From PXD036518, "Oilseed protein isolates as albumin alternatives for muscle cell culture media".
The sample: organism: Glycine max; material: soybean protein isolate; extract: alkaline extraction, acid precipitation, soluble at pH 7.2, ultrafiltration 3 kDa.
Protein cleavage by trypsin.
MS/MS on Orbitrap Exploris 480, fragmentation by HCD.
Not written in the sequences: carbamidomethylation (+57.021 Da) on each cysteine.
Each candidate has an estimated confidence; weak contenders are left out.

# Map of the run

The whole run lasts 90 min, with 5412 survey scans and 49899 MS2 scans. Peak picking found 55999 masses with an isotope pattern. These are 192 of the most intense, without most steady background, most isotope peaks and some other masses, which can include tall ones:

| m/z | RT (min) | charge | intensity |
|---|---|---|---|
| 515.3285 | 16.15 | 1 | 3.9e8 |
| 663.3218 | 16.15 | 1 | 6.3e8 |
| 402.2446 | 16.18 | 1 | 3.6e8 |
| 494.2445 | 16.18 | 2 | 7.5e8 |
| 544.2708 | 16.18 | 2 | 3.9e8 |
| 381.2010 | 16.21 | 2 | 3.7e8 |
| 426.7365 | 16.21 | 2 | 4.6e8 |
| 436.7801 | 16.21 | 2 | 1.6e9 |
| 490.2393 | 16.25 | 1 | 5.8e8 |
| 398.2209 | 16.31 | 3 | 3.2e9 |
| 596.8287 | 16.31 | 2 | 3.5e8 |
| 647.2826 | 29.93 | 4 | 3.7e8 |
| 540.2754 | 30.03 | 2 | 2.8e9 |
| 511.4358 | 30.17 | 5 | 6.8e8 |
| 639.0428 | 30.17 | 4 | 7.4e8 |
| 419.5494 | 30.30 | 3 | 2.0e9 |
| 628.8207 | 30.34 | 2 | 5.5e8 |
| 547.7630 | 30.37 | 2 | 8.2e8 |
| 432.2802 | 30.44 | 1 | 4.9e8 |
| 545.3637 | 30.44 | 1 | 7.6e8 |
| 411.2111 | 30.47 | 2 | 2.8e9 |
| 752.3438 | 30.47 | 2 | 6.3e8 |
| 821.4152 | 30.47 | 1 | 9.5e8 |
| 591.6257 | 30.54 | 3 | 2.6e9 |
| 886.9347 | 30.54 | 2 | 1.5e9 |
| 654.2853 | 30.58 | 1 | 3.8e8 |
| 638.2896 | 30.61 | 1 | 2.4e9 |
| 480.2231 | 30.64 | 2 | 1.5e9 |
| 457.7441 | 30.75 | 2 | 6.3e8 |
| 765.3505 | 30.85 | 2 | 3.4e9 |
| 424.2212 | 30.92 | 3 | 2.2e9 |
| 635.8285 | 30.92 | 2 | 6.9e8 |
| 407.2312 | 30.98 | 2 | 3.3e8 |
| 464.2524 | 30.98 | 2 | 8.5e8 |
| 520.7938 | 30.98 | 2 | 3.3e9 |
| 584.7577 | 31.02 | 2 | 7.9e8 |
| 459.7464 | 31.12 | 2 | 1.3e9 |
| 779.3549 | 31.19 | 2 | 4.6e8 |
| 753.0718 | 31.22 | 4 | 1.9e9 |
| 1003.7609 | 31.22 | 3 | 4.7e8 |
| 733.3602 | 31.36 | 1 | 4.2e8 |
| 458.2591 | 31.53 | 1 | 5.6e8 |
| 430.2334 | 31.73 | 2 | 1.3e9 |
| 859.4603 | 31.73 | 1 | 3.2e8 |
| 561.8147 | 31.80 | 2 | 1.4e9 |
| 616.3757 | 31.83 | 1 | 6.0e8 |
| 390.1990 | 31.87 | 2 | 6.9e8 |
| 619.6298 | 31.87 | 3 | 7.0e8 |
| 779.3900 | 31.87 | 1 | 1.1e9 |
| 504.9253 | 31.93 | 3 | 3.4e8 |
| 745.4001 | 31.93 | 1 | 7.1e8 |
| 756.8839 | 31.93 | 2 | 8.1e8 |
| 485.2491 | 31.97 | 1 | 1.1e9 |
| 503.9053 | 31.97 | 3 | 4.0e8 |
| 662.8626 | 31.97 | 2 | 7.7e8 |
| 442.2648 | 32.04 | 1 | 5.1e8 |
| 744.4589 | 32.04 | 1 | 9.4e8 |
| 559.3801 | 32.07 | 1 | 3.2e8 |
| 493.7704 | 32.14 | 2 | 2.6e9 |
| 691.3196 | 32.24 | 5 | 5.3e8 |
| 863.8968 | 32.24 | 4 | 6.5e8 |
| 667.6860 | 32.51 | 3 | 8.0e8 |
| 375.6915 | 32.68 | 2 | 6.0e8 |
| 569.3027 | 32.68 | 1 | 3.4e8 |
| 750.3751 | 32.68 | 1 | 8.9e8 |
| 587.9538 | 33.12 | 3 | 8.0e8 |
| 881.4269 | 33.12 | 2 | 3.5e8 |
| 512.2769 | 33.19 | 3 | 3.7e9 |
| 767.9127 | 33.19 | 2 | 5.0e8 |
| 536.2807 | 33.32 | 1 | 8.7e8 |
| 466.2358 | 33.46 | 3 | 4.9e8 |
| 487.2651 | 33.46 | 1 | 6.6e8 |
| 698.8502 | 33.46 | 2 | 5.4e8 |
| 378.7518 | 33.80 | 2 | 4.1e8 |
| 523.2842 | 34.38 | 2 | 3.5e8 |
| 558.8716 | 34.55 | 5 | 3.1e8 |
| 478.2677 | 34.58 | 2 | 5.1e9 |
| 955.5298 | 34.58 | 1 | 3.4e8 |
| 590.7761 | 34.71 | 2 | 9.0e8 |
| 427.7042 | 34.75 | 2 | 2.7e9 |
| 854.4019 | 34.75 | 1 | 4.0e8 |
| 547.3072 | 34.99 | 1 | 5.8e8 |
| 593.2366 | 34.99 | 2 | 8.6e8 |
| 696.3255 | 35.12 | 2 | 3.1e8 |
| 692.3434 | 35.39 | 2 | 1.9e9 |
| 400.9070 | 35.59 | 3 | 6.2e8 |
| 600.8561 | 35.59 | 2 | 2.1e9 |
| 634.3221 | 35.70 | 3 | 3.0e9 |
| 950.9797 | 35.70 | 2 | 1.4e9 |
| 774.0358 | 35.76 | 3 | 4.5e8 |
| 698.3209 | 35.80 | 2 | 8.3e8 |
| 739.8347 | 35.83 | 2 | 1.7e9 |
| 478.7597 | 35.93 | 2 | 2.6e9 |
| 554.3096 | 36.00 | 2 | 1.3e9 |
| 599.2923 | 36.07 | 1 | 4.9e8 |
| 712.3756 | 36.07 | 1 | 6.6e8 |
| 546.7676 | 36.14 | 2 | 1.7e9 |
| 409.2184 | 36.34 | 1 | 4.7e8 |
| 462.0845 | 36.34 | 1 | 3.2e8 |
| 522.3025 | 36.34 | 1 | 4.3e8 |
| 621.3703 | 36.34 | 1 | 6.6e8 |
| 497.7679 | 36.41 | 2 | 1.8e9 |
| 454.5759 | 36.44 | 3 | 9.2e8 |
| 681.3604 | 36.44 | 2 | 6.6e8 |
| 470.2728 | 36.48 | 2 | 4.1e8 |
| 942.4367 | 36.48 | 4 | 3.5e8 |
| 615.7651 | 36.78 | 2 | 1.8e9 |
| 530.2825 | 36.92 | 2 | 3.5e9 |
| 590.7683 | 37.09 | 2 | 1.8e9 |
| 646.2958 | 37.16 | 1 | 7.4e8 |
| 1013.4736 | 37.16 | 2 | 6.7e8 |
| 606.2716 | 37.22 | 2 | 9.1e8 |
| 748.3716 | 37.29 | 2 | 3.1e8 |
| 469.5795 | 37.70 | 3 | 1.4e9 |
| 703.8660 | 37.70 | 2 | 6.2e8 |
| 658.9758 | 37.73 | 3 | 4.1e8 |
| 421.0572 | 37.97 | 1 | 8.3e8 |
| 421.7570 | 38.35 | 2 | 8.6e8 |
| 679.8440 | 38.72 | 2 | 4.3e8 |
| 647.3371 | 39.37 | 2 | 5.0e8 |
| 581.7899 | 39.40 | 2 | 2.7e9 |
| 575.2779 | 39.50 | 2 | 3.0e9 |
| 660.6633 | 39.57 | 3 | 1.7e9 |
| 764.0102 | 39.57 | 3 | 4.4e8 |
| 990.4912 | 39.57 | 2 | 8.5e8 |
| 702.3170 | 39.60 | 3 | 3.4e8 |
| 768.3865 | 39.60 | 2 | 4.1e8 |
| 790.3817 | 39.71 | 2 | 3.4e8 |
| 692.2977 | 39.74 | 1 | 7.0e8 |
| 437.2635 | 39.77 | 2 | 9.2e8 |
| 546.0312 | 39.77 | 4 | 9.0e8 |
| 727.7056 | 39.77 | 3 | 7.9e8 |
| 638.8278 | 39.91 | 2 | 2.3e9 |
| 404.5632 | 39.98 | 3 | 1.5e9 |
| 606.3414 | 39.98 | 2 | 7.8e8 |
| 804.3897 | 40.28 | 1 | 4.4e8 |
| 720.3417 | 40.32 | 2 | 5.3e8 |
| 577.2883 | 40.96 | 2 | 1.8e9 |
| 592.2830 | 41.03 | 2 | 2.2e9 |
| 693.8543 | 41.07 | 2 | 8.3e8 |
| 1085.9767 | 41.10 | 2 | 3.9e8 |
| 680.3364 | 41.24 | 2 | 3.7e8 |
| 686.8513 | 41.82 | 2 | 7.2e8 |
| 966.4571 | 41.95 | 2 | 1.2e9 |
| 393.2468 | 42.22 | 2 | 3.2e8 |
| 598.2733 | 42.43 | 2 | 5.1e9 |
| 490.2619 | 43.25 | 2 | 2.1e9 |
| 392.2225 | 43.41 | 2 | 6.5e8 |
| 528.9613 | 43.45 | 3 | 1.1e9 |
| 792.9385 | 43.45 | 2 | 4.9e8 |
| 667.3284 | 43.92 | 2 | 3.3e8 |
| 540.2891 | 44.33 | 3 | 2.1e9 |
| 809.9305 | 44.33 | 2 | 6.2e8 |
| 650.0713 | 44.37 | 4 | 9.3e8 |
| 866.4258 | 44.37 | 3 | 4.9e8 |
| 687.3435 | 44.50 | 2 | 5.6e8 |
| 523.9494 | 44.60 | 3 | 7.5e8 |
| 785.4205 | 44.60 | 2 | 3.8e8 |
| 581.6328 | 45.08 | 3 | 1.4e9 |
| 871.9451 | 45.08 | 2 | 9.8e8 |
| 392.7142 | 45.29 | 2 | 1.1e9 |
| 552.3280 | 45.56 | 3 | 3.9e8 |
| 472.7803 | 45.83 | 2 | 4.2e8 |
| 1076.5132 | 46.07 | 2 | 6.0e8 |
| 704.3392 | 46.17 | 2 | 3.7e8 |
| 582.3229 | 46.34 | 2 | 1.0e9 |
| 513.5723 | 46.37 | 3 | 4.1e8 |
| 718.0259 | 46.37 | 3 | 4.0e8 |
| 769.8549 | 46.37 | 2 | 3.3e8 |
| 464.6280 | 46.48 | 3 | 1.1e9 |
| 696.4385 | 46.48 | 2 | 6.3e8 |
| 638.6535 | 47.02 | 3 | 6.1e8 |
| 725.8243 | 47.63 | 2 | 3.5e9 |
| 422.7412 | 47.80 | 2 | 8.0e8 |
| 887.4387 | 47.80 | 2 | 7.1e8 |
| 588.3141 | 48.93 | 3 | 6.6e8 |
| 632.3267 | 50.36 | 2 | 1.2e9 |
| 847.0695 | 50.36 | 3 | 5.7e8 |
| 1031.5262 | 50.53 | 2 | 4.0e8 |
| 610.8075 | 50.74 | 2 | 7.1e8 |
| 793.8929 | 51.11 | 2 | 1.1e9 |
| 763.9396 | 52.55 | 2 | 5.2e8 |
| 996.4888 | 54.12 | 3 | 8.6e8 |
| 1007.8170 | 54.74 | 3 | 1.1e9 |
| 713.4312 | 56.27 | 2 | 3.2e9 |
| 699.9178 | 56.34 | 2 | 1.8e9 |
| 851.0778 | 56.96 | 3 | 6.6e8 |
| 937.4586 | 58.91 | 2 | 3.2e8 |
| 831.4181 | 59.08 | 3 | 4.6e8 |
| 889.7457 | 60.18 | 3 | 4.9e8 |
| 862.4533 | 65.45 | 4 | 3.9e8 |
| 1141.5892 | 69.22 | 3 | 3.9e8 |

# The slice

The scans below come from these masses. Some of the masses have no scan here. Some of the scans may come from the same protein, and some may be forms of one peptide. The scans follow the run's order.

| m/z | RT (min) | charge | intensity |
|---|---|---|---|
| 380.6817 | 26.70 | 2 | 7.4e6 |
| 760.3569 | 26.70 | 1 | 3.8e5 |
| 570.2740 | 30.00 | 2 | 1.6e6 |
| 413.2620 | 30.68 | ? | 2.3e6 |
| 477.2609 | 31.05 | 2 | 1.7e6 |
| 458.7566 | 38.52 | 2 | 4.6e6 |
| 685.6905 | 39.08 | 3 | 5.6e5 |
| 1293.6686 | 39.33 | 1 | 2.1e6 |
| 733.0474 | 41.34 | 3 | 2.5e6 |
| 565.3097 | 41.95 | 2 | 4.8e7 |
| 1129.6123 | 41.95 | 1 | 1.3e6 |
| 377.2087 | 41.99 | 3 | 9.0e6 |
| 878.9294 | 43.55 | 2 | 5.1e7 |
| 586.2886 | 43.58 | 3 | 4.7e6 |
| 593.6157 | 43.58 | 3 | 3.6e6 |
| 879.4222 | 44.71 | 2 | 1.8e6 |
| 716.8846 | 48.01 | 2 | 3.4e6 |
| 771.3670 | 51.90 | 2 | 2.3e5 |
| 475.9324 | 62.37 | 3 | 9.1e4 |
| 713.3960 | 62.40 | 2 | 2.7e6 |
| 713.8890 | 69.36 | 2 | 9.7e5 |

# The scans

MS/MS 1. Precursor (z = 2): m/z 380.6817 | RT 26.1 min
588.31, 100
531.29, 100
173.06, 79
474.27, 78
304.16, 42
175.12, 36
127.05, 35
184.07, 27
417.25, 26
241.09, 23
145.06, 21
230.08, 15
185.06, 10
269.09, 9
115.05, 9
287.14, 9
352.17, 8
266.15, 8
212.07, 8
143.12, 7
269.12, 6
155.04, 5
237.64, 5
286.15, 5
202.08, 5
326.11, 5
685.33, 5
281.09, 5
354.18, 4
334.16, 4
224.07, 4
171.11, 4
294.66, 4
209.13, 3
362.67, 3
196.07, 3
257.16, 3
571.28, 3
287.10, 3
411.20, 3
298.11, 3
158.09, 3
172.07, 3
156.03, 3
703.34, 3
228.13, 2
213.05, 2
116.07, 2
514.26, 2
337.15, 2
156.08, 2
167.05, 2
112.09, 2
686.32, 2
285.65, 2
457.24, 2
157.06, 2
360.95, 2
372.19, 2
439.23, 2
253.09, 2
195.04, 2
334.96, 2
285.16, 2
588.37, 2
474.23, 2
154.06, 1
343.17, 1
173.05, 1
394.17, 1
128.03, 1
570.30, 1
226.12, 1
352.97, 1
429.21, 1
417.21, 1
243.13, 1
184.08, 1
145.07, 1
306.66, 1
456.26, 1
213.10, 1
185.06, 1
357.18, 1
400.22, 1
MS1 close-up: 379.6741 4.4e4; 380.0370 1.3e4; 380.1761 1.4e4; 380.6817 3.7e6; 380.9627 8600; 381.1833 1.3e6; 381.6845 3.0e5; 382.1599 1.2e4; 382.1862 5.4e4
Identified fragments: 175.12 (y1); 304.16 (y2); 417.25 (y3); 474.27 (y4); 237.64 (y4++); 531.29 (y5); 266.15 (y5++); 588.31 (y6); 294.66 (y6++); 703.34 (y7); 352.17 (y7++); 173.06 (b2); 230.08 (b3); 287.10 (b4); 158.09 (y1-NH3); 286.15 (y2-H2O); 287.14 (y2-NH3); 400.22 (y3-NH3); 456.26 (y4-H2O); 457.24 (y4-NH3); 514.26 (y5-NH3); 570.30 (y6-H2O); 571.28 (y6-NH3); 285.65 (y6-H2O++); 685.33 (y7-H2O); 343.17 (y7-H2O++); 155.04 (b2-H2O); 156.03 (b2-NH3); 212.07 (b3-H2O); 213.05 (b3-NH3); 269.09 (b4-H2O); 326.11 (b5-H2O); 145.06 (a2); 202.08 (a3); 115.05 (int(GG)); 143.12 (int(GI-CO)); 171.11 (int(GI)); 172.07 (int(GGG)); 228.13 (int(GGI)); 243.13 (int(IE)); 285.16 (int(GGGI)); 357.18 (int(GGIE)); 112.09 (imm R-NH3)
Candidate sequences:
1) GN[+0.9840]GGGIER: 0.98
Source protein: Uncharacterized protein (LOC100798239, I1KYW3)

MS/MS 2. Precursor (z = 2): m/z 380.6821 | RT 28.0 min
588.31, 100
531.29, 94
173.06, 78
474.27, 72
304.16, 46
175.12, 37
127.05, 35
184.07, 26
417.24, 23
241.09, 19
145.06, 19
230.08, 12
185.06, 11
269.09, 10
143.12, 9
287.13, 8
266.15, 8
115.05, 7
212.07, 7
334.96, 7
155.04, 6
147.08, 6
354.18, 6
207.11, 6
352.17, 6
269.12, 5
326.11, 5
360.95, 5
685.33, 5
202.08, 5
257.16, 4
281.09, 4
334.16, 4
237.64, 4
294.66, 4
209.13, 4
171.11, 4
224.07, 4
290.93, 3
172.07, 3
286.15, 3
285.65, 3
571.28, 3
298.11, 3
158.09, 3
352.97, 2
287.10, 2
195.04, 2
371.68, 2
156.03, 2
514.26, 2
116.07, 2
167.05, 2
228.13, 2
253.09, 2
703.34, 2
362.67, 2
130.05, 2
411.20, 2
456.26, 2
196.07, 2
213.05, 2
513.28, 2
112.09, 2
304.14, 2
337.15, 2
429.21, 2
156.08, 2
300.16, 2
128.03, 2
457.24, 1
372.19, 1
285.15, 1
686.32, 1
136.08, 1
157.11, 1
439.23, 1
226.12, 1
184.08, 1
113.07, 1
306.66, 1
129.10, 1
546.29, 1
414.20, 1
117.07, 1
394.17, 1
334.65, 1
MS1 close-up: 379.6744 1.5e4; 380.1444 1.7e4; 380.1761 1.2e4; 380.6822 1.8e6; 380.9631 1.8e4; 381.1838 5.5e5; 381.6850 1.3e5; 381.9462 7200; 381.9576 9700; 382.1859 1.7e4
Same precursor as scan 1, but 2 min later. The peaks in common include that scan's y4, y4++, y5, y5++, y6, y6++, y7 and y7++.
Identified fragments: 175.12 (y1); 304.16 (y2); 417.24 (y3); 474.27 (y4); 237.64 (y4++); 531.29 (y5); 266.15 (y5++); 588.31 (y6); 294.66 (y6++); 703.34 (y7); 352.17 (y7++); 173.06 (b2); 230.08 (b3); 287.10 (b4); 157.11 (y1-H2O); 158.09 (y1-NH3); 286.15 (y2-H2O); 287.13 (y2-NH3); 456.26 (y4-H2O); 457.24 (y4-NH3); 513.28 (y5-H2O); 514.26 (y5-NH3); 571.28 (y6-NH3); 285.65 (y6-H2O++); 685.33 (y7-H2O); 155.04 (b2-H2O); 156.03 (b2-NH3); 212.07 (b3-H2O); 213.05 (b3-NH3); 269.09 (b4-H2O); 326.11 (b5-H2O); 145.06 (a2); 202.08 (a3); 371.68 (parent-H2O++); 115.05 (int(GG)); 143.12 (int(GI-CO)); 171.11 (int(GI)); 172.07 (int(GGG)); 228.13 (int(GGI)); 285.15 (int(GGGI)); 300.16 (int(GIE)); 112.09 (imm R-NH3)
Candidate sequences:
1) GN[+0.9840]GGGIER: 0.98
Source protein: Uncharacterized protein (LOC100798239, I1KYW3)

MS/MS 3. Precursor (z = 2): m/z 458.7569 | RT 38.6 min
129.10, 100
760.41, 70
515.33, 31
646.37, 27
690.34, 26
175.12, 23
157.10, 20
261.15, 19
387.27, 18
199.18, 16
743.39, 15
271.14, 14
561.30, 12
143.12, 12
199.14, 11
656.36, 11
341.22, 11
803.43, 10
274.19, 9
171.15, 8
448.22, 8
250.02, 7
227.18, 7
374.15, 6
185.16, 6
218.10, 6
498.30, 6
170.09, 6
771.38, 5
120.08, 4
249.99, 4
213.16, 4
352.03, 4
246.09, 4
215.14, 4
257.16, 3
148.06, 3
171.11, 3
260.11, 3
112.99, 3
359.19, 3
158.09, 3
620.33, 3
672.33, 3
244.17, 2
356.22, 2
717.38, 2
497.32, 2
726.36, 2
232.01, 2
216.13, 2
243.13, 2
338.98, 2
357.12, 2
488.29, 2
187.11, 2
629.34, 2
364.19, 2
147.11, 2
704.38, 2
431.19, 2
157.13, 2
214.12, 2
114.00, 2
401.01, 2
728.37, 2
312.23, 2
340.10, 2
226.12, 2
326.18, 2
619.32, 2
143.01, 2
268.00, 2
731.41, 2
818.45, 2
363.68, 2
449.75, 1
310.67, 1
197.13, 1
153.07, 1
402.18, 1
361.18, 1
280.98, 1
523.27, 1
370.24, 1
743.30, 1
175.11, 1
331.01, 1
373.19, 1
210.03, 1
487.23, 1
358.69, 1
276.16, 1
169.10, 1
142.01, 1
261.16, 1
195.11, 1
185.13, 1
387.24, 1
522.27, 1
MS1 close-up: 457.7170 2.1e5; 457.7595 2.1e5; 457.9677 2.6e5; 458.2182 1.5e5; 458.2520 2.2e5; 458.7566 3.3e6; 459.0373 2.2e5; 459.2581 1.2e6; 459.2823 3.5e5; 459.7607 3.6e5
Identified fragments: 175.12 (y1); 361.18 (y3); 448.22 (y4); 561.30 (y5); 690.34 (y6); 803.43 (y7); 227.18 (b2); 356.22 (b3); 158.09 (y1-NH3); 431.19 (y4-NH3); 672.33 (y6-H2O); 199.18 (a2); 449.75 (parent-H2O++)
Candidate sequences:
1) ILQ[+0.9840]ISGER: 0.99
Source protein: hypothetical protein (DARMORV10_A06P20970.1, A0A816SWR0, Brassica napus)

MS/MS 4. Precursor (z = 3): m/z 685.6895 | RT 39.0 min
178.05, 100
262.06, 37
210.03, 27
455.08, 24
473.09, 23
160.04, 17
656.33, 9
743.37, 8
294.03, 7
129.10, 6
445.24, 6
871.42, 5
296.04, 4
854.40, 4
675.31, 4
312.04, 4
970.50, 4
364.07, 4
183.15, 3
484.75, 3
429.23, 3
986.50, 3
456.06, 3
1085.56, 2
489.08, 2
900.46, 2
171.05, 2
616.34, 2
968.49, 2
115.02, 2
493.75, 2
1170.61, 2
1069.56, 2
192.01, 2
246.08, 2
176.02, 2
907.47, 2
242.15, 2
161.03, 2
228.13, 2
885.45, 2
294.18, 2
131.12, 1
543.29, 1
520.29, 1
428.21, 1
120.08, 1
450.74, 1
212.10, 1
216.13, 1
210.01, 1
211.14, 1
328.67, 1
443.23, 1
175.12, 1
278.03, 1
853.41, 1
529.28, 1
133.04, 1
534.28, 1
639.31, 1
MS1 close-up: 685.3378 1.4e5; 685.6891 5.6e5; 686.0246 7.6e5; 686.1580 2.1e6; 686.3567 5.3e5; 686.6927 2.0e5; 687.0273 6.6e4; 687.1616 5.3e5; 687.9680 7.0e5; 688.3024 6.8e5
Identified fragments: 445.24 (y4); 656.33 (y6); 328.67 (y6++); 743.37 (y7); 871.42 (y8); 970.50 (y9); 1069.56 (y10); 1170.61 (y11); 675.31 (b6); 885.45 (b8); 443.23 (b8++); 986.50 (b9); 493.75 (b9++); 1085.56 (b10); 543.29 (b10++); 129.10 (y1-H2O); 216.13 (y2-H2O); 428.21 (y4-NH3); 639.31 (y6-NH3); 853.41 (y8-H2O); 854.40 (y8-NH3); 968.49 (b9-H2O); 484.75 (b9-H2O++); 534.28 (b10-H2O++); 133.04 (imm C(cam))
Candidate sequences:
1) LGKDTCPITVVQSPNPNSK: 0.90
Source protein: Uncharacterized protein (LOC100798239, I1KYW3)

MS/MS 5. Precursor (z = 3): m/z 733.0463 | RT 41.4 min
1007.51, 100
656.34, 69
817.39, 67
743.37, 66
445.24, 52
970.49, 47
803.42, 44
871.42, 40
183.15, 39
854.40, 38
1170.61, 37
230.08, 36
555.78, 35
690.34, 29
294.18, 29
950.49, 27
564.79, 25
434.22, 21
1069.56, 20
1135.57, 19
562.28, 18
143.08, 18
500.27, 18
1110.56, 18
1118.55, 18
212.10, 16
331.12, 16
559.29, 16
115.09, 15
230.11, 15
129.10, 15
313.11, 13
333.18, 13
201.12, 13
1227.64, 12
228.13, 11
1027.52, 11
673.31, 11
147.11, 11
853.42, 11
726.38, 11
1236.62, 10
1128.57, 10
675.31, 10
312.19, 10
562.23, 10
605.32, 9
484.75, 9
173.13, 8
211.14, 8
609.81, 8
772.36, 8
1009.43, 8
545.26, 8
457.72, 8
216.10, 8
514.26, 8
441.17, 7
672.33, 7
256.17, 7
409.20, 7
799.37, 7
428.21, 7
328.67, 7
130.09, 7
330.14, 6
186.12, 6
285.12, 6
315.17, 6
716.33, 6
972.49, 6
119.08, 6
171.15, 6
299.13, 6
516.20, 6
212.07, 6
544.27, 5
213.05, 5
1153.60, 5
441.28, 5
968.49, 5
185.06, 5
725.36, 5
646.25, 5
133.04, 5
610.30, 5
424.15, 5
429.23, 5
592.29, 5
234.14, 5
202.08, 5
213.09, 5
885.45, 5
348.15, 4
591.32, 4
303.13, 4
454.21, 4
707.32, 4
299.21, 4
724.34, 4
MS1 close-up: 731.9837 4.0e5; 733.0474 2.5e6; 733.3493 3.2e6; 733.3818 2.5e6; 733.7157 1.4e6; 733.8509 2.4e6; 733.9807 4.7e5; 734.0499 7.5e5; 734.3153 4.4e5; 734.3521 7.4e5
Relative to scan 4, the neutral mass is about 142.07 Da heavier. Recurring here: that scan's y4, y6, y6++, y7, y8, y9, y10 and y11. Moved by the same mass, divided by the ion's charge: scan 4's b6 to 817.39 (b8 here), b8 to 1027.52 (b10 here), b8++ to 514.26 (b10++ here), b9 to 1128.57 (b11 here), b9++ to 564.79 (b11++ here).
Identified fragments: 147.11 (y1); 234.14 (y2); 445.24 (y4); 559.29 (y5); 656.34 (y6); 328.67 (y6++); 743.37 (y7); 871.42 (y8); 970.49 (y9); 1069.56 (y10); 1170.61 (y11); 143.08 (b2); 256.17 (b3); 441.28 (b5); 817.39 (b8); 409.20 (b8++); 457.72 (b9++); 1027.52 (b10); 514.26 (b10++); 1128.57 (b11); 564.79 (b11++); 1227.64 (b12); 129.10 (y1-H2O); 130.09 (y1-NH3); 428.21 (y4-NH3); 725.36 (y7-H2O); 853.42 (y8-H2O); 854.40 (y8-NH3); 799.37 (b8-H2O); 1110.56 (b11-H2O); 555.78 (b11-H2O++); 605.32 (b12-H2O++); 115.09 (a2); 173.13 (int(TV-CO)); 183.15 (int(PI-CO)); 186.12 (int(GK)); 201.12 (int(TV)); 202.08 (int(NS)); 211.14 (int(PI)); 212.10 (int(PN)); 216.10 (int(QS)); 228.13 (int(VQ)); 294.18 (int(PIT-H2O)); 299.13 (int(SPN)); 299.21 (int(LGK)); 312.19 (int(PIT)); 315.17 (int(VQS)); 133.04 (imm C(cam))
Candidate sequences:
1) AALGKDTCPITVVQSPNPNSK: 0.99
Source protein: Uncharacterized protein (LOC100798239, I1KYW3)
Probable second peptide in the scan: DNTQGFLQQTGEK, 2+, precursor 733.35. Ions: 230.08 (b2); 331.12 (b3); 333.18 (y3); 434.22 (y4); 516.20 (b5); 562.28 (y5); 690.34 (y6); 803.42 (y7); 950.49 (y8); 1007.51 (y9); 1135.57 (y10); 1236.62 (y11)

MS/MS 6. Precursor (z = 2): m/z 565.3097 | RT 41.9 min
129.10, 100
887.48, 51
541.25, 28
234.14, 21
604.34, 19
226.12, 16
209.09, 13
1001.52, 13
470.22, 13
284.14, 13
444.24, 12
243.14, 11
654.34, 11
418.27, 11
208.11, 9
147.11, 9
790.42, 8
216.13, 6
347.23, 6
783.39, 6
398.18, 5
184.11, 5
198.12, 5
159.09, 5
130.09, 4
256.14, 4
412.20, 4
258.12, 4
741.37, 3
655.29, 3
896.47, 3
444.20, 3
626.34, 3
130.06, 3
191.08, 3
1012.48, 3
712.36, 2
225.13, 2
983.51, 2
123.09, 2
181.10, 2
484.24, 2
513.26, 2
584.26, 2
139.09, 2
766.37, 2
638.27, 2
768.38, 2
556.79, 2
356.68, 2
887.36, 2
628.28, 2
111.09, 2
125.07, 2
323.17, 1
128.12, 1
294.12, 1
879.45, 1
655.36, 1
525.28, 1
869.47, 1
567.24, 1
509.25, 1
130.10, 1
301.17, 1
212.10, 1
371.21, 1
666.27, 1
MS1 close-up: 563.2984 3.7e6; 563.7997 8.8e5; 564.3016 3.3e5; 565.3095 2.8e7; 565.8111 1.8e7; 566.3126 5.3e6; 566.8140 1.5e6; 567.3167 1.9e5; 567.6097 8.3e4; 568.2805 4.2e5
Identified fragments: 147.11 (y1); 234.14 (y2); 347.23 (y3); 418.27 (y4); 604.34 (y5); 790.42 (y6); 887.48 (y7); 444.24 (y7++); 1001.52 (y8); 243.14 (b2); 712.36 (b5); 356.68 (b5++); 783.39 (b6); 896.47 (b7); 983.51 (b8); 129.10 (y1-H2O); 130.09 (y1-NH3); 216.13 (y2-H2O); 869.47 (y7-H2O); 225.13 (b2-H2O); 226.12 (b2-NH3); 323.17 (b3-NH3); 509.25 (b4-NH3); 766.37 (b6-NH3); 879.45 (b7-NH3); 556.79 (parent-NH3++); 184.11 (int(NP-CO)); 212.10 (int(NP)); 256.14 (int(PW-CO)); 258.12 (int(WA)); 284.14 (int(PW)); 371.21 (int(WAI)); 398.18 (int(NPW)); 444.20 (int(WWA)); 470.22 (int(PWW)); 541.25 (int(PWWA)); 584.26 (int(NPWW)); 654.34 (int(PWWAI)); 741.37 (int(PWWAIS)); 159.09 (imm W)
Candidate sequences:
1) KNPWWAISK: 0.99
Source protein: Uncharacterized protein (LOC100798239, I1KYW3)

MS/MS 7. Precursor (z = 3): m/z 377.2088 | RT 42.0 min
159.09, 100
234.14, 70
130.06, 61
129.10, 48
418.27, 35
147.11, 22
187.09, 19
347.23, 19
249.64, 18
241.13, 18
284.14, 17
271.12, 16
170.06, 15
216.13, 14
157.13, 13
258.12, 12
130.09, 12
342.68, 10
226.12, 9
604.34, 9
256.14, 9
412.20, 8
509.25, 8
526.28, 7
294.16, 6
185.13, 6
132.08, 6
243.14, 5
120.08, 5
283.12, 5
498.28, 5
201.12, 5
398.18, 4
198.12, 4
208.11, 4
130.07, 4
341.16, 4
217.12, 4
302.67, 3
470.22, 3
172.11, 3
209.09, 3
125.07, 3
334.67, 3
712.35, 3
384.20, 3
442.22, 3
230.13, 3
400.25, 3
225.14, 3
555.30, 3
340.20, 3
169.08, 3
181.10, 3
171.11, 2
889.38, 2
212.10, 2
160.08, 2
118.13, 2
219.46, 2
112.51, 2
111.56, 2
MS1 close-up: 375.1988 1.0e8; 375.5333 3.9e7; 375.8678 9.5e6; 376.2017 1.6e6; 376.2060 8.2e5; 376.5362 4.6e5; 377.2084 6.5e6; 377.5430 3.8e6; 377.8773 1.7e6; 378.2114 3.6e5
Same neutral mass as scan 6, in a different charge state and at about the same time. The peaks in common include that scan's b2, b5, y1, y2, y3, y4 and y5.
Identified fragments: 147.11 (y1); 234.14 (y2); 347.23 (y3); 418.27 (y4); 604.34 (y5); 302.67 (y5++); 243.14 (b2); 340.20 (b3); 526.28 (b4); 712.35 (b5); 129.10 (y1-H2O); 130.09 (y1-NH3); 216.13 (y2-H2O); 217.12 (y2-NH3); 400.25 (y4-H2O); 201.12 (y4-NH3++); 294.16 (y5-NH3++); 226.12 (b2-NH3); 509.25 (b4-NH3); 157.13 (int(AI-CO)); 185.13 (int(AI)); 212.10 (int(NP)); 230.13 (int(WA-CO)); 256.14 (int(PW-CO)); 258.12 (int(WA)); 284.14 (int(PW)); 398.18 (int(NPW)); 470.22 (int(PWW)); 159.09 (imm W)
Candidate sequences:
1) KNPWWAISK: 0.99
Source protein: Uncharacterized protein (LOC100798239, I1KYW3)

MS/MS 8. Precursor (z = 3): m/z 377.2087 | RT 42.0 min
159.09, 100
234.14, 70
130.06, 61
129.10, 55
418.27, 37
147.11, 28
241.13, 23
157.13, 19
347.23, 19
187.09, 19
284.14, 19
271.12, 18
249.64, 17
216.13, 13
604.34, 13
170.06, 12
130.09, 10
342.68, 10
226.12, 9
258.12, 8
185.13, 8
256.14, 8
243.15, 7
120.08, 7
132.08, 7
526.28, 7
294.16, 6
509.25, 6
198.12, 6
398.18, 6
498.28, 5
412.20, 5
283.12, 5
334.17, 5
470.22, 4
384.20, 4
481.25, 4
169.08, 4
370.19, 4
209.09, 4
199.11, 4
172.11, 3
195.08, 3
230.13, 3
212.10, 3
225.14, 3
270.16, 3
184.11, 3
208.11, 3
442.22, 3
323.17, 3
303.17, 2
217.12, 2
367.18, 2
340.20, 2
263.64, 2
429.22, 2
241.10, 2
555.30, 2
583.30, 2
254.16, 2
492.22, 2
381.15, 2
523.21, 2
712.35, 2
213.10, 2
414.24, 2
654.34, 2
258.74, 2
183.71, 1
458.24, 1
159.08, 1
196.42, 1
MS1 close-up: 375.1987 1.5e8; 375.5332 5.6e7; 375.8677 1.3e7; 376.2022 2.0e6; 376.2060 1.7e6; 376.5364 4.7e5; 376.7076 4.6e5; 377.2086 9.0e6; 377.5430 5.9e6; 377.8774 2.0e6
Same precursor as scan 7 and at about the same time. The peaks in common include that scan's b3, b4, b5, y1, y2, y3, y4 and y5.
Identified fragments: 147.11 (y1); 234.14 (y2); 347.23 (y3); 418.27 (y4); 604.34 (y5); 243.15 (b2); 340.20 (b3); 526.28 (b4); 263.64 (b4++); 712.35 (b5); 129.10 (y1-H2O); 130.09 (y1-NH3); 216.13 (y2-H2O); 217.12 (y2-NH3); 294.16 (y5-NH3++); 225.14 (b2-H2O); 226.12 (b2-NH3); 323.17 (b3-NH3); 509.25 (b4-NH3); 498.28 (a4); 157.13 (int(AI-CO)); 184.11 (int(NP-CO)); 185.13 (int(AI)); 212.10 (int(NP)); 230.13 (int(WA-CO)); 256.14 (int(PW-CO)); 258.12 (int(WA)); 284.14 (int(PW)); 398.18 (int(NPW)); 458.24 (int(WAIS)); 470.22 (int(PWW)); 654.34 (int(PWWAI)); 159.09 (imm W)
Candidate sequences:
1) KNPWWAISK: 0.99
Source protein: Uncharacterized protein (LOC100798239, I1KYW3)

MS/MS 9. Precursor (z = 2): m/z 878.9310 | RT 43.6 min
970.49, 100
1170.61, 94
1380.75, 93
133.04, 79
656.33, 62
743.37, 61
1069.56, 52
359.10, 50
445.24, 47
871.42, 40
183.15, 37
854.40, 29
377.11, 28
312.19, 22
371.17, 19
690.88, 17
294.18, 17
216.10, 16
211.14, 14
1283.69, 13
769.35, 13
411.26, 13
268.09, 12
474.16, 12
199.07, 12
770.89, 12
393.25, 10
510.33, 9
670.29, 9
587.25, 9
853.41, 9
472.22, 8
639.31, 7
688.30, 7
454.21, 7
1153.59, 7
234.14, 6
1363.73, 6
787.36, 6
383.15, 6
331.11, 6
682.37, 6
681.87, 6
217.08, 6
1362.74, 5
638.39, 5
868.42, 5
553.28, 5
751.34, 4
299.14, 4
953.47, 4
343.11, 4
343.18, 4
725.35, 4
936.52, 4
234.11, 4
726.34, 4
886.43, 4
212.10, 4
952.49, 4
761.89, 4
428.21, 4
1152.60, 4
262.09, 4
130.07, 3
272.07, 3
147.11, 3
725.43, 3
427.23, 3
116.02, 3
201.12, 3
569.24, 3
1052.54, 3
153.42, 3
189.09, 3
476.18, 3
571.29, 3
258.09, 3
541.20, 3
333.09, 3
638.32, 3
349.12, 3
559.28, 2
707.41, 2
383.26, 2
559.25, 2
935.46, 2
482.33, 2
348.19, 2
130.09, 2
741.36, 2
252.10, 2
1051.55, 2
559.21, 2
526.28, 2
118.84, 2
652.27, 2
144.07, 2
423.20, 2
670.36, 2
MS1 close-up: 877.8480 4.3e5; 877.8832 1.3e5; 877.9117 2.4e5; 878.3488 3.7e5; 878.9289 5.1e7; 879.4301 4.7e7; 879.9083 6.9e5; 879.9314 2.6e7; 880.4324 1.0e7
Against scan 4, this peptide measures about 298.20 Da lighter. The peaks in common include scan 4's y4, y6, y7, y8, y9, y10 and y11. Shifted by that mass: scan 4's b6 to 377.11 (b3 here), b8 to 587.25 (b5 here), b9 to 688.30 (b6 here), b10 to 787.36 (b7 here).
Identified fragments: 147.11 (y1); 234.14 (y2); 348.19 (y3); 445.24 (y4); 559.28 (y5); 656.33 (y6); 743.37 (y7); 871.42 (y8); 970.49 (y9); 1069.56 (y10); 1170.61 (y11); 1283.69 (y12); 1380.75 (y13); 690.88 (y13++); 770.89 (y14++); 217.08 (b2); 377.11 (b3); 474.16 (b4); 587.25 (b5); 688.30 (b6); 787.36 (b7); 886.43 (b8); 130.09 (y1-NH3); 427.23 (y4-H2O); 428.21 (y4-NH3); 638.32 (y6-H2O); 639.31 (y6-NH3); 725.35 (y7-H2O); 726.34 (y7-NH3); 853.41 (y8-H2O); 854.40 (y8-NH3); 952.49 (y9-H2O); 953.47 (y9-NH3); 1051.55 (y10-H2O); 1052.54 (y10-NH3); 526.28 (y10-H2O++); 1152.60 (y11-H2O); 1153.59 (y11-NH3); 1362.74 (y13-H2O); 1363.73 (y13-NH3); 681.87 (y13-H2O++); 761.89 (y14-H2O++); 199.07 (b2-H2O); 359.10 (b3-H2O); 569.24 (b5-H2O); 670.29 (b6-H2O); 769.35 (b7-H2O); 868.42 (b8-H2O); 189.09 (a2); 349.12 (a3); 183.15 (int(PI-CO)); 201.12 (int(TV)); 211.14 (int(PI)); 212.10 (int(PN)); 216.10 (int(QS)); 258.09 (int(CP)); 262.09 (int(TC)); 294.18 (int(PIT-H2O)); 299.14 (int(SPN)); 312.19 (int(PIT)); 371.17 (int(CPI)); 411.26 (int(PITV)); 423.20 (int(PNPN)); 472.22 (int(TCPI)); 510.33 (int(PITVV)); 638.39 (int(PITVVQ)); 133.04 (imm C(cam)); 682.37 (y13-H2O++ isotope)
Candidate sequences:
1) DTCPITVVQSPNPNSK: 0.99
Source protein: Uncharacterized protein (LOC100798239, I1KYW3)

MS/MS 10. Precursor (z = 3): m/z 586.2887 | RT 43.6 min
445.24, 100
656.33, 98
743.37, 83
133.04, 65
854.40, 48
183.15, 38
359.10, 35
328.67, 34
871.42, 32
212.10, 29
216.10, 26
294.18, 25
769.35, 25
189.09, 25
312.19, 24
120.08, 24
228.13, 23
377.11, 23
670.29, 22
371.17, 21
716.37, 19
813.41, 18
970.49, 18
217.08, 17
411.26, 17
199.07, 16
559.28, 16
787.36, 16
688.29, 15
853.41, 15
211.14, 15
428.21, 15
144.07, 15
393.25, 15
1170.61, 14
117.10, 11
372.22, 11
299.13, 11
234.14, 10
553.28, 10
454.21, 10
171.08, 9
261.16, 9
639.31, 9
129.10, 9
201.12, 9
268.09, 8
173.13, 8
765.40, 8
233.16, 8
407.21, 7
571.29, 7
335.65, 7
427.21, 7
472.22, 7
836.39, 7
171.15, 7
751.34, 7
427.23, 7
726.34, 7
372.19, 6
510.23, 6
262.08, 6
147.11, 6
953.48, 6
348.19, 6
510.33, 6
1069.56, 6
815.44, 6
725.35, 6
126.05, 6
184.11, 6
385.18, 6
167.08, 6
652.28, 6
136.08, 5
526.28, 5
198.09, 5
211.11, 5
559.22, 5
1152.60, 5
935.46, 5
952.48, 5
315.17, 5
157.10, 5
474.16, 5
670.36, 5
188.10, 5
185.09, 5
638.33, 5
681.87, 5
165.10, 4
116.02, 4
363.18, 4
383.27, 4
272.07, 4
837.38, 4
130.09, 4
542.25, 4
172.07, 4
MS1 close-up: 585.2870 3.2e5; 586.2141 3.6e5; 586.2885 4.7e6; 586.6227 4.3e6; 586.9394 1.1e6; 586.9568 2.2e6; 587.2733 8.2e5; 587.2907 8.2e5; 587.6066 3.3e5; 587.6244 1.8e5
Same neutral mass as scan 9, in a different charge state and at about the same time. The peaks in common include scan 9's y4, y5, y6, y7, y8, y9, y10 and y11.
Identified fragments: 147.11 (y1); 234.14 (y2); 348.19 (y3); 445.24 (y4); 559.28 (y5); 656.33 (y6); 328.67 (y6++); 743.37 (y7); 372.19 (y7++); 871.42 (y8); 970.49 (y9); 1069.56 (y10); 1170.61 (y11); 217.08 (b2); 377.11 (b3); 474.16 (b4); 688.29 (b6); 787.36 (b7); 129.10 (y1-H2O); 130.09 (y1-NH3); 427.23 (y4-H2O); 428.21 (y4-NH3); 542.25 (y5-NH3); 638.33 (y6-H2O); 639.31 (y6-NH3); 725.35 (y7-H2O); 726.34 (y7-NH3); 363.18 (y7-H2O++); 853.41 (y8-H2O); 854.40 (y8-NH3); 427.21 (y8-H2O++); 952.48 (y9-H2O); 1152.60 (y11-H2O); 681.87 (y13-H2O++); 199.07 (b2-H2O); 359.10 (b3-H2O); 670.29 (b6-H2O); 769.35 (b7-H2O); 189.09 (a2); 157.10 (int(SP-CO)); 167.08 (int(SP-H2O)); 173.13 (int(TV-CO)); 183.15 (int(PI-CO)); 184.11 (int(PN-CO)); 185.09 (int(SP)); 188.10 (int(QS-CO)); 198.09 (int(QS-H2O)); 201.12 (int(TV)); 211.14 (int(PI)); 212.10 (int(PN)); 216.10 (int(QS)); 228.13 (int(VQ)); 262.08 (int(TC)); 294.18 (int(PIT-H2O)); 299.13 (int(SPN)); 312.19 (int(PIT)); 315.17 (int(VQS)); 371.17 (int(CPI)); 411.26 (int(PITV)); 472.22 (int(TCPI)); 510.23 (int(PNPNS)); 510.33 (int(PITVV)); 133.04 (imm C(cam))
Candidate sequences:
1) DTCPITVVQSPNPNSK: 0.99
Source protein: Uncharacterized protein (LOC100798239, I1KYW3)

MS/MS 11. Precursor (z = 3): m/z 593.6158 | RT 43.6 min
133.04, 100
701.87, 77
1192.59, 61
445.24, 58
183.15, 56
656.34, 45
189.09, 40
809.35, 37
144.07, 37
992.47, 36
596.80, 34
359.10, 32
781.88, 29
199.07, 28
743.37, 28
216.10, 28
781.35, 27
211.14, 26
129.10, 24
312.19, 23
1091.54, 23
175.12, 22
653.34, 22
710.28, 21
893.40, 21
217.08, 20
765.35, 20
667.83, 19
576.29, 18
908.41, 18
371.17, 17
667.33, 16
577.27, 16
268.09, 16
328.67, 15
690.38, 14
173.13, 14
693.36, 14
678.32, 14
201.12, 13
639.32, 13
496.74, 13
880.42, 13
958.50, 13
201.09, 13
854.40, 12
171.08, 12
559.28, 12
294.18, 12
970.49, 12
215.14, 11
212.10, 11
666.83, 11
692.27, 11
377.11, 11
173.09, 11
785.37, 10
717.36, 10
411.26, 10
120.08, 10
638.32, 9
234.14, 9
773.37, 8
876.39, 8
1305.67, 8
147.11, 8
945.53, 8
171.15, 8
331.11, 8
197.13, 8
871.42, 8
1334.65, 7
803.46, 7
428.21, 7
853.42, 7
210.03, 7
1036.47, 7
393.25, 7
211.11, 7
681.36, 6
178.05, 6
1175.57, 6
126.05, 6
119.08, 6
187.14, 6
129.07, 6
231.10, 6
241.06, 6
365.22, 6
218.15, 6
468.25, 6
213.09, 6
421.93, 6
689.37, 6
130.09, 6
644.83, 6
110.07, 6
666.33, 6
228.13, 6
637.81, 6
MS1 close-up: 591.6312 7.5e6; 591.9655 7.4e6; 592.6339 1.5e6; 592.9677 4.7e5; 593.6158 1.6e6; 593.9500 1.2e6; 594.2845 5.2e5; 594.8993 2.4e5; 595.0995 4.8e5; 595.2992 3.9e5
Identified fragments: none
Candidate sequences: unknown

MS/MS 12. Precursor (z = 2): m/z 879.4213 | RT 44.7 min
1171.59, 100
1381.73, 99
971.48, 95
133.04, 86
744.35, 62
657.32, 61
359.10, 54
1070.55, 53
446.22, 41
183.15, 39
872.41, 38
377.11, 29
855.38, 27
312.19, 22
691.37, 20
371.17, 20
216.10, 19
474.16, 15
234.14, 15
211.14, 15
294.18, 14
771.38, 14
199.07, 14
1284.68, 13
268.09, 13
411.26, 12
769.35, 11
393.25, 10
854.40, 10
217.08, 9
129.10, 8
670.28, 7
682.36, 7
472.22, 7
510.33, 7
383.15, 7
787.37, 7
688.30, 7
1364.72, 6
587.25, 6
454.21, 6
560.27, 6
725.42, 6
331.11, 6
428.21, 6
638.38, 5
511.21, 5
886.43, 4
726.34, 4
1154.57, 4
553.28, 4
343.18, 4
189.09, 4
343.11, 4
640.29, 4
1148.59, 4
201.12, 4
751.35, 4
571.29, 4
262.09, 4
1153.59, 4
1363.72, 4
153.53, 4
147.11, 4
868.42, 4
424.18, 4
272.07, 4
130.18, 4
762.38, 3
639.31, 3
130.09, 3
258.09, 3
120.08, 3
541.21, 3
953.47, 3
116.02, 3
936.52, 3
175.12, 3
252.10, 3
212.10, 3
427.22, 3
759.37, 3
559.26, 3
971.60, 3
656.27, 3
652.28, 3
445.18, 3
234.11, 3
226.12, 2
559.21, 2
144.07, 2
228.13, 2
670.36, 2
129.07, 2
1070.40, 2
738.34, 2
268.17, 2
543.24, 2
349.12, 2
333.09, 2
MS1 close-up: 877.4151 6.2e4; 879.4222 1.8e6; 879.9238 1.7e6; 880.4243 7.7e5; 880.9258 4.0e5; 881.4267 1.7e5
Compared with scan 9, the neutral mass is about 0.98 Da heavier. Shared peaks include that scan's b3, b4, b5, b6, b7, b8, y1 and y2. Shifted by that mass: scan 9's y4 to 446.22, y5 to 560.27, y6 to 657.32, y7 to 744.35, y8 to 872.41.
Identified fragments: 147.11 (y1); 234.14 (y2); 446.22 (y4); 560.27 (y5); 657.32 (y6); 744.35 (y7); 872.41 (y8); 971.48 (y9); 1070.55 (y10); 1171.59 (y11); 1284.68 (y12); 1381.73 (y13); 691.37 (y13++); 771.38 (y14++); 217.08 (b2); 377.11 (b3); 474.16 (b4); 587.25 (b5); 688.30 (b6); 787.37 (b7); 886.43 (b8); 129.10 (y1-H2O); 130.09 (y1-NH3); 428.21 (y4-H2O); 543.24 (y5-NH3); 639.31 (y6-H2O); 640.29 (y6-NH3); 726.34 (y7-H2O); 854.40 (y8-H2O); 855.38 (y8-NH3); 953.47 (y9-H2O); 1153.59 (y11-H2O); 1154.57 (y11-NH3); 1363.72 (y13-H2O); 682.36 (y13-H2O++); 762.38 (y14-H2O++); 199.07 (b2-H2O); 359.10 (b3-H2O); 670.28 (b6-H2O); 769.35 (b7-H2O); 868.42 (b8-H2O); 189.09 (a2); 349.12 (a3); 759.37 (a7); 183.15 (int(PI-CO)); 201.12 (int(TV)); 211.14 (int(PI)); 212.10 (int(PN)); 216.10 (int(QS)); 228.13 (int(VQ)); 258.09 (int(CP)); 262.09 (int(TC)); 294.18 (int(PIT-H2O)); 312.19 (int(PIT)); 371.17 (int(CPI)); 411.26 (int(PITV)); 424.18 (int(PNPN[+0.9840])); 472.22 (int(TCPI)); 510.33 (int(PITVV)); 511.21 (int(PNPN[+0.9840]S)); 638.38 (int(PITVVQ)); 133.04 (imm C(cam))
Candidate sequences:
1) DTCPITVVQSPNPN[+0.9840]SK: 0.98
Source protein: Uncharacterized protein (LOC100798239, I1KYW3)

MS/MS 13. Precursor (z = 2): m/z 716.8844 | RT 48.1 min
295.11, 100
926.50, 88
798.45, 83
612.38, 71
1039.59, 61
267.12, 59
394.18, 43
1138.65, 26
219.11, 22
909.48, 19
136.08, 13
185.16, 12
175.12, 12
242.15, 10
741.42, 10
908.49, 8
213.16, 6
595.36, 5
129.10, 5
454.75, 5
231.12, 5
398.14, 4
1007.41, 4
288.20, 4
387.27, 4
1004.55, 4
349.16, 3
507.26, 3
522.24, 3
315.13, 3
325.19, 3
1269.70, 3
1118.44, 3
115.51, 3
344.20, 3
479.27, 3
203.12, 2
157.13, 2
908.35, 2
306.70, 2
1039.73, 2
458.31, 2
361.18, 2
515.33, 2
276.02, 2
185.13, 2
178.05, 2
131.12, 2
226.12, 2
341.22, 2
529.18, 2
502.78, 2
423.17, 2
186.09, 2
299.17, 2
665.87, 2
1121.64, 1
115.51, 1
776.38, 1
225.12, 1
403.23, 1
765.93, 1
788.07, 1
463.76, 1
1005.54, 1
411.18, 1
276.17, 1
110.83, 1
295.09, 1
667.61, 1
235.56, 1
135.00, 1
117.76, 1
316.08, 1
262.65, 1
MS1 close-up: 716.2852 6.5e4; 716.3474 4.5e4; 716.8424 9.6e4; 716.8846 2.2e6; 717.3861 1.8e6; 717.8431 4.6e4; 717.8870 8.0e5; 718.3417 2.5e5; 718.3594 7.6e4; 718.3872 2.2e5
Identified fragments: 175.12 (y1); 288.20 (y2); 387.27 (y3); 458.31 (y4); 515.33 (y5); 612.38 (y6); 306.70 (y6++); 741.42 (y7); 798.45 (y8); 926.50 (y9); 463.76 (y9++); 1039.59 (y10); 1138.65 (y11); 1269.70 (y12); 295.11 (b2); 394.18 (b3); 507.26 (b4); 595.36 (y6-NH3); 908.49 (y9-H2O); 909.48 (y9-NH3); 454.75 (y9-H2O++); 1121.64 (y11-NH3); 267.12 (a2); 479.27 (a4); 185.16 (int(VI-CO)); 186.09 (int(QG)); 203.12 (int(MV-CO)); 213.16 (int(VI)); 226.12 (int(PGA)); 231.12 (int(MV)); 242.15 (int(IQ)); 299.17 (int(IQG)); 315.13 (int(QGE)); 325.19 (int(PGAV)); 341.22 (int(VIQ)); 344.20 (int(MVI)); 136.08 (imm Y)
Candidate sequences:
1) YMVIQGEPGAVIR: 0.99
Source protein: Profilin (HID58_073974, A0ABQ7YH67, Brassica napus) (or a close relative)

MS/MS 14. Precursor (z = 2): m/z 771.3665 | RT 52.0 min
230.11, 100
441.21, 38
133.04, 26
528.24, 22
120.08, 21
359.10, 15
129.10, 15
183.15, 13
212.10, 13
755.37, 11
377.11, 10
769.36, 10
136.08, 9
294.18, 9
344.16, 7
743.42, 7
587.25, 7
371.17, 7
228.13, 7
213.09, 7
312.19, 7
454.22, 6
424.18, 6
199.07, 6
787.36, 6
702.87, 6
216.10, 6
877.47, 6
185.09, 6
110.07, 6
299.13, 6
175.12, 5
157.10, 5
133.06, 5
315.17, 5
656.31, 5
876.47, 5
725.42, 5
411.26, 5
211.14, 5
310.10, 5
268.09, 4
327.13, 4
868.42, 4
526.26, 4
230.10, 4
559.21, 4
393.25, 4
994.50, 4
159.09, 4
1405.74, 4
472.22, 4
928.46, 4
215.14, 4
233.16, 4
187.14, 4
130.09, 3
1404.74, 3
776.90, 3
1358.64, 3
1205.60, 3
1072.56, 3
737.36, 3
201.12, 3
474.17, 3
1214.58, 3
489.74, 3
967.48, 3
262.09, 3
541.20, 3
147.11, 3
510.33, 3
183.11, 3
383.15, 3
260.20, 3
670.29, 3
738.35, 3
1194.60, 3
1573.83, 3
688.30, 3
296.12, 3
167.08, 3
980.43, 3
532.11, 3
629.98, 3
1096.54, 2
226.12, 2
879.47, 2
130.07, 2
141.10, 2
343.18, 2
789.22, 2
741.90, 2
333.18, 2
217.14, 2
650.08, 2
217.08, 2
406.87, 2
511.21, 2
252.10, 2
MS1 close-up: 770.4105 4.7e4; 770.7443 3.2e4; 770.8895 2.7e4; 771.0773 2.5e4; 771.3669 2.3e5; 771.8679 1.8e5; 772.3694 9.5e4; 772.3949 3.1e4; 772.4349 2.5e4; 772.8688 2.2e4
Compared with scan 10, this peptide measures about 215.13 Da lighter. Recurring here: scan 10's b2, b3, b4, b6 and b7. Shifted by that mass: that scan's y3 to 133.06 (y1 here), y4 to 230.11 (y2 here), y5 to 344.16 (y3 here), y6 to 441.21 (y4 here), y7 to 528.24 (y5 here).
Identified fragments: 133.06 (y1); 230.11 (y2); 344.16 (y3); 441.21 (y4); 528.24 (y5); 656.31 (y6); 755.37 (y7); 217.08 (b2); 377.11 (b3); 474.17 (b4); 587.25 (b5); 688.30 (b6); 787.36 (b7); 212.10 (y2-H2O); 213.09 (y2-NH3); 327.13 (y3-NH3); 424.18 (y4-NH3); 511.21 (y5-NH3); 737.36 (y7-H2O); 738.35 (y7-NH3); 199.07 (b2-H2O); 359.10 (b3-H2O); 670.29 (b6-H2O); 769.36 (b7-H2O); 868.42 (b8-H2O); 157.10 (int(SP-CO)); 167.08 (int(SP-H2O)); 183.11 (int(TV-H2O)); 183.15 (int(PI-CO)); 185.09 (int(SP)); 187.14 (int(IT-CO)); 201.12 (int(TV)); 211.14 (int(PI)); 215.14 (int(IT)); 216.10 (int(QS)); 228.13 (int(VQ)); 262.09 (int(TC)); 294.18 (int(PIT-H2O)); 299.13 (int(SPN)); 312.19 (int(PIT)); 315.17 (int(VQS)); 371.17 (int(CPI)); 411.26 (int(PITV)); 472.22 (int(TCPI)); 510.33 (int(PITVV)); 133.04 (imm C(cam))
Candidate sequences:
1) DTCPITVVQSPNPN: 0.99
Source protein: Uncharacterized protein (LOC100798239, I1KYW3)

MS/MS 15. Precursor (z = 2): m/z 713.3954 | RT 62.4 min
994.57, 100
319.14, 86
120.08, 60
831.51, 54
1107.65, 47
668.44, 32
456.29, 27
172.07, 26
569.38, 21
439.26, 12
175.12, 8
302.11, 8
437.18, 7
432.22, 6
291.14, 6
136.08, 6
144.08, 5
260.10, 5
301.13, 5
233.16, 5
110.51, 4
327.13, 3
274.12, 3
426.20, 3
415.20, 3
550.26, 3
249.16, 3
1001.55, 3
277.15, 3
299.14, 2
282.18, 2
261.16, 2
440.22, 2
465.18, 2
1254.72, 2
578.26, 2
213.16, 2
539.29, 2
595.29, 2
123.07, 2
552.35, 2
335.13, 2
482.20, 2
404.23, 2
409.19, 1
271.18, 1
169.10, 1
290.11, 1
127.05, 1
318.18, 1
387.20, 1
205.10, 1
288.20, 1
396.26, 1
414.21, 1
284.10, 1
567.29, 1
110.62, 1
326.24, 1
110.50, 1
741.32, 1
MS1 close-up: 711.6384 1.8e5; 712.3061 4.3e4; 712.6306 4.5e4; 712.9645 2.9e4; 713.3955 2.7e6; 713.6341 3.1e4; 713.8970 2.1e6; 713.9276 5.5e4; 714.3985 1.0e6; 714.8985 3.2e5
Identified fragments: 175.12 (y1); 288.20 (y2); 456.29 (y4); 569.38 (y5); 668.44 (y6); 831.51 (y7); 994.57 (y8); 1107.65 (y9); 1254.72 (y10); 172.07 (b2); 319.14 (b3); 432.22 (b4); 595.29 (b5); 271.18 (y2-NH3); 439.26 (y4-NH3); 552.35 (y5-NH3); 301.13 (b3-H2O); 302.11 (b3-NH3); 414.21 (b4-H2O); 415.20 (b4-NH3); 578.26 (b5-NH3); 741.32 (b6-NH3); 144.08 (a2); 291.14 (a3); 404.23 (a4); 567.29 (a5); 169.10 (int(PA)); 205.10 (int(GF)); 213.16 (int(VL)); 233.16 (int(FI-CO)); 249.16 (int(IY-CO)); 261.16 (int(FI)); 277.15 (int(IY)); 282.18 (int(LPA)); 299.14 (int(YY-CO)); 318.18 (int(GFI)); 327.13 (int(YY)); 426.20 (int(YYV)); 440.22 (int(IYY)); 539.29 (int(IYYV)); 120.08 (imm F); 136.08 (imm Y)
Candidate sequences:
1) NGFIYYVLPAIR: 0.99
Source protein: Uncharacterized protein (LOC100798239, I1KYW3)

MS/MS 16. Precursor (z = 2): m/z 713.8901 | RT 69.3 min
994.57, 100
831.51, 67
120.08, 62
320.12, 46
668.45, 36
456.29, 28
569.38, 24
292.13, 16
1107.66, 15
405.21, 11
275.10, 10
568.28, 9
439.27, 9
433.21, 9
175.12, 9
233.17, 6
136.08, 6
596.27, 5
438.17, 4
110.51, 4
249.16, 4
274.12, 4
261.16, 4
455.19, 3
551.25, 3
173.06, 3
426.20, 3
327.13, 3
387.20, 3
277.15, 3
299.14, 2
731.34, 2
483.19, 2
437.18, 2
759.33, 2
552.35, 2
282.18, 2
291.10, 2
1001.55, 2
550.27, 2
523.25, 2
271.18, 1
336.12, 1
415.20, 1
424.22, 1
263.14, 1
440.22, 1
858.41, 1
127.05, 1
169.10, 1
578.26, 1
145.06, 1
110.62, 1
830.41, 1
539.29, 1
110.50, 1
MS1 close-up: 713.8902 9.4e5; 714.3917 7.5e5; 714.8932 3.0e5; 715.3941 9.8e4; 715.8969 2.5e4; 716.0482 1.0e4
Against scan 15, the neutral mass is about 0.99 Da heavier. Shared peaks include scan 15's y1, y4, y5, y6, y7, y8 and y9. Shifted by that mass: that scan's b2 to 173.06, b3 to 320.12, b4 to 433.21, b5 to 596.27.
Identified fragments: 175.12 (y1); 456.29 (y4); 569.38 (y5); 668.45 (y6); 831.51 (y7); 994.57 (y8); 1107.66 (y9); 173.06 (b2); 320.12 (b3); 433.21 (b4); 596.27 (b5); 759.33 (b6); 858.41 (b7); 271.18 (y2-NH3); 439.27 (y4-NH3); 552.35 (y5-NH3); 415.20 (b4-H2O); 578.26 (b5-H2O); 145.06 (a2); 292.13 (a3); 405.21 (a4); 568.28 (a5); 731.34 (a6); 830.41 (a7); 169.10 (int(PA)); 233.17 (int(FI-CO)); 249.16 (int(IY-CO)); 261.16 (int(FI)); 263.14 (int(YV)); 277.15 (int(IY)); 282.18 (int(LPA)); 299.14 (int(YY-CO)); 327.13 (int(YY)); 424.22 (int(FIY)); 426.20 (int(YYV)); 440.22 (int(IYY)); 539.29 (int(IYYV)); 120.08 (imm F); 136.08 (imm Y)
Candidate sequences:
1) N[+0.9840]GFIYYVLPAIR: 0.99
Source protein: Uncharacterized protein (LOC100798239, I1KYW3)

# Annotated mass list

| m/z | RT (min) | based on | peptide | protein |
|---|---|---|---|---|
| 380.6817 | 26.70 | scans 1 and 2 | GN[+0.9840]GGGIER | Uncharacterized protein (I1KYW3) |
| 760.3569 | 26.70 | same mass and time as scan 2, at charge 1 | GN[+0.9840]GGGIER | Uncharacterized protein (I1KYW3) |
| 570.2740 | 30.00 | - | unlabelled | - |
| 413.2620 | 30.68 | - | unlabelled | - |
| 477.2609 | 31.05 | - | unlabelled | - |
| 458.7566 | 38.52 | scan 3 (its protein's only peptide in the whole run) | ILQ[+0.9840]ISGER | hypothetical protein (A0A816SWR0) (rests on one peptide) |
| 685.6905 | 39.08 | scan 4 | LGKDTCPITVVQSPNPNSK | Uncharacterized protein (I1KYW3) |
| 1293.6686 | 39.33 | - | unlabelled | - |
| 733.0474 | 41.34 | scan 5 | AALGKDTCPITVVQSPNPNSK | Uncharacterized protein (I1KYW3) |
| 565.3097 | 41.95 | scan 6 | KNPWWAISK | Uncharacterized protein (I1KYW3) |
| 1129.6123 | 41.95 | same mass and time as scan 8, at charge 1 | KNPWWAISK | Uncharacterized protein (I1KYW3) |
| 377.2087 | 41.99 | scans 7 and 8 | KNPWWAISK | Uncharacterized protein (I1KYW3) |
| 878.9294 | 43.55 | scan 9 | DTCPITVVQSPNPNSK | Uncharacterized protein (I1KYW3) |
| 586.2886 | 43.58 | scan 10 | DTCPITVVQSPNPNSK | Uncharacterized protein (I1KYW3) |
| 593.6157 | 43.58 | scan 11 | unlabelled | - |
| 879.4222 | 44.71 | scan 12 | DTCPITVVQSPNPN[+0.9840]SK | Uncharacterized protein (I1KYW3) |
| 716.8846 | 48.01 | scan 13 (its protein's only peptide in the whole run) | YMVIQGEPGAVIR | Profilin (A0ABQ7YH67) (or a close relative) (rests on one peptide) |
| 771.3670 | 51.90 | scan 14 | DTCPITVVQSPNPN | Uncharacterized protein (I1KYW3) |
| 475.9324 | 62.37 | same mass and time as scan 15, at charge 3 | NGFIYYVLPAIR | Uncharacterized protein (I1KYW3) |
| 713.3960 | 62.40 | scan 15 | NGFIYYVLPAIR | Uncharacterized protein (I1KYW3) |
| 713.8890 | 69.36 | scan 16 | N[+0.9840]GFIYYVLPAIR | Uncharacterized protein (I1KYW3) |

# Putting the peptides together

- Scans 1, 2, 4, 5, 6, 7, 8, 9, 10, 12, 14, 15 and 16: 7 peptides of Uncharacterized protein (LOC100798239, I1KYW3). These scans cover residues 37-77 and 111-119 of its 203 residues.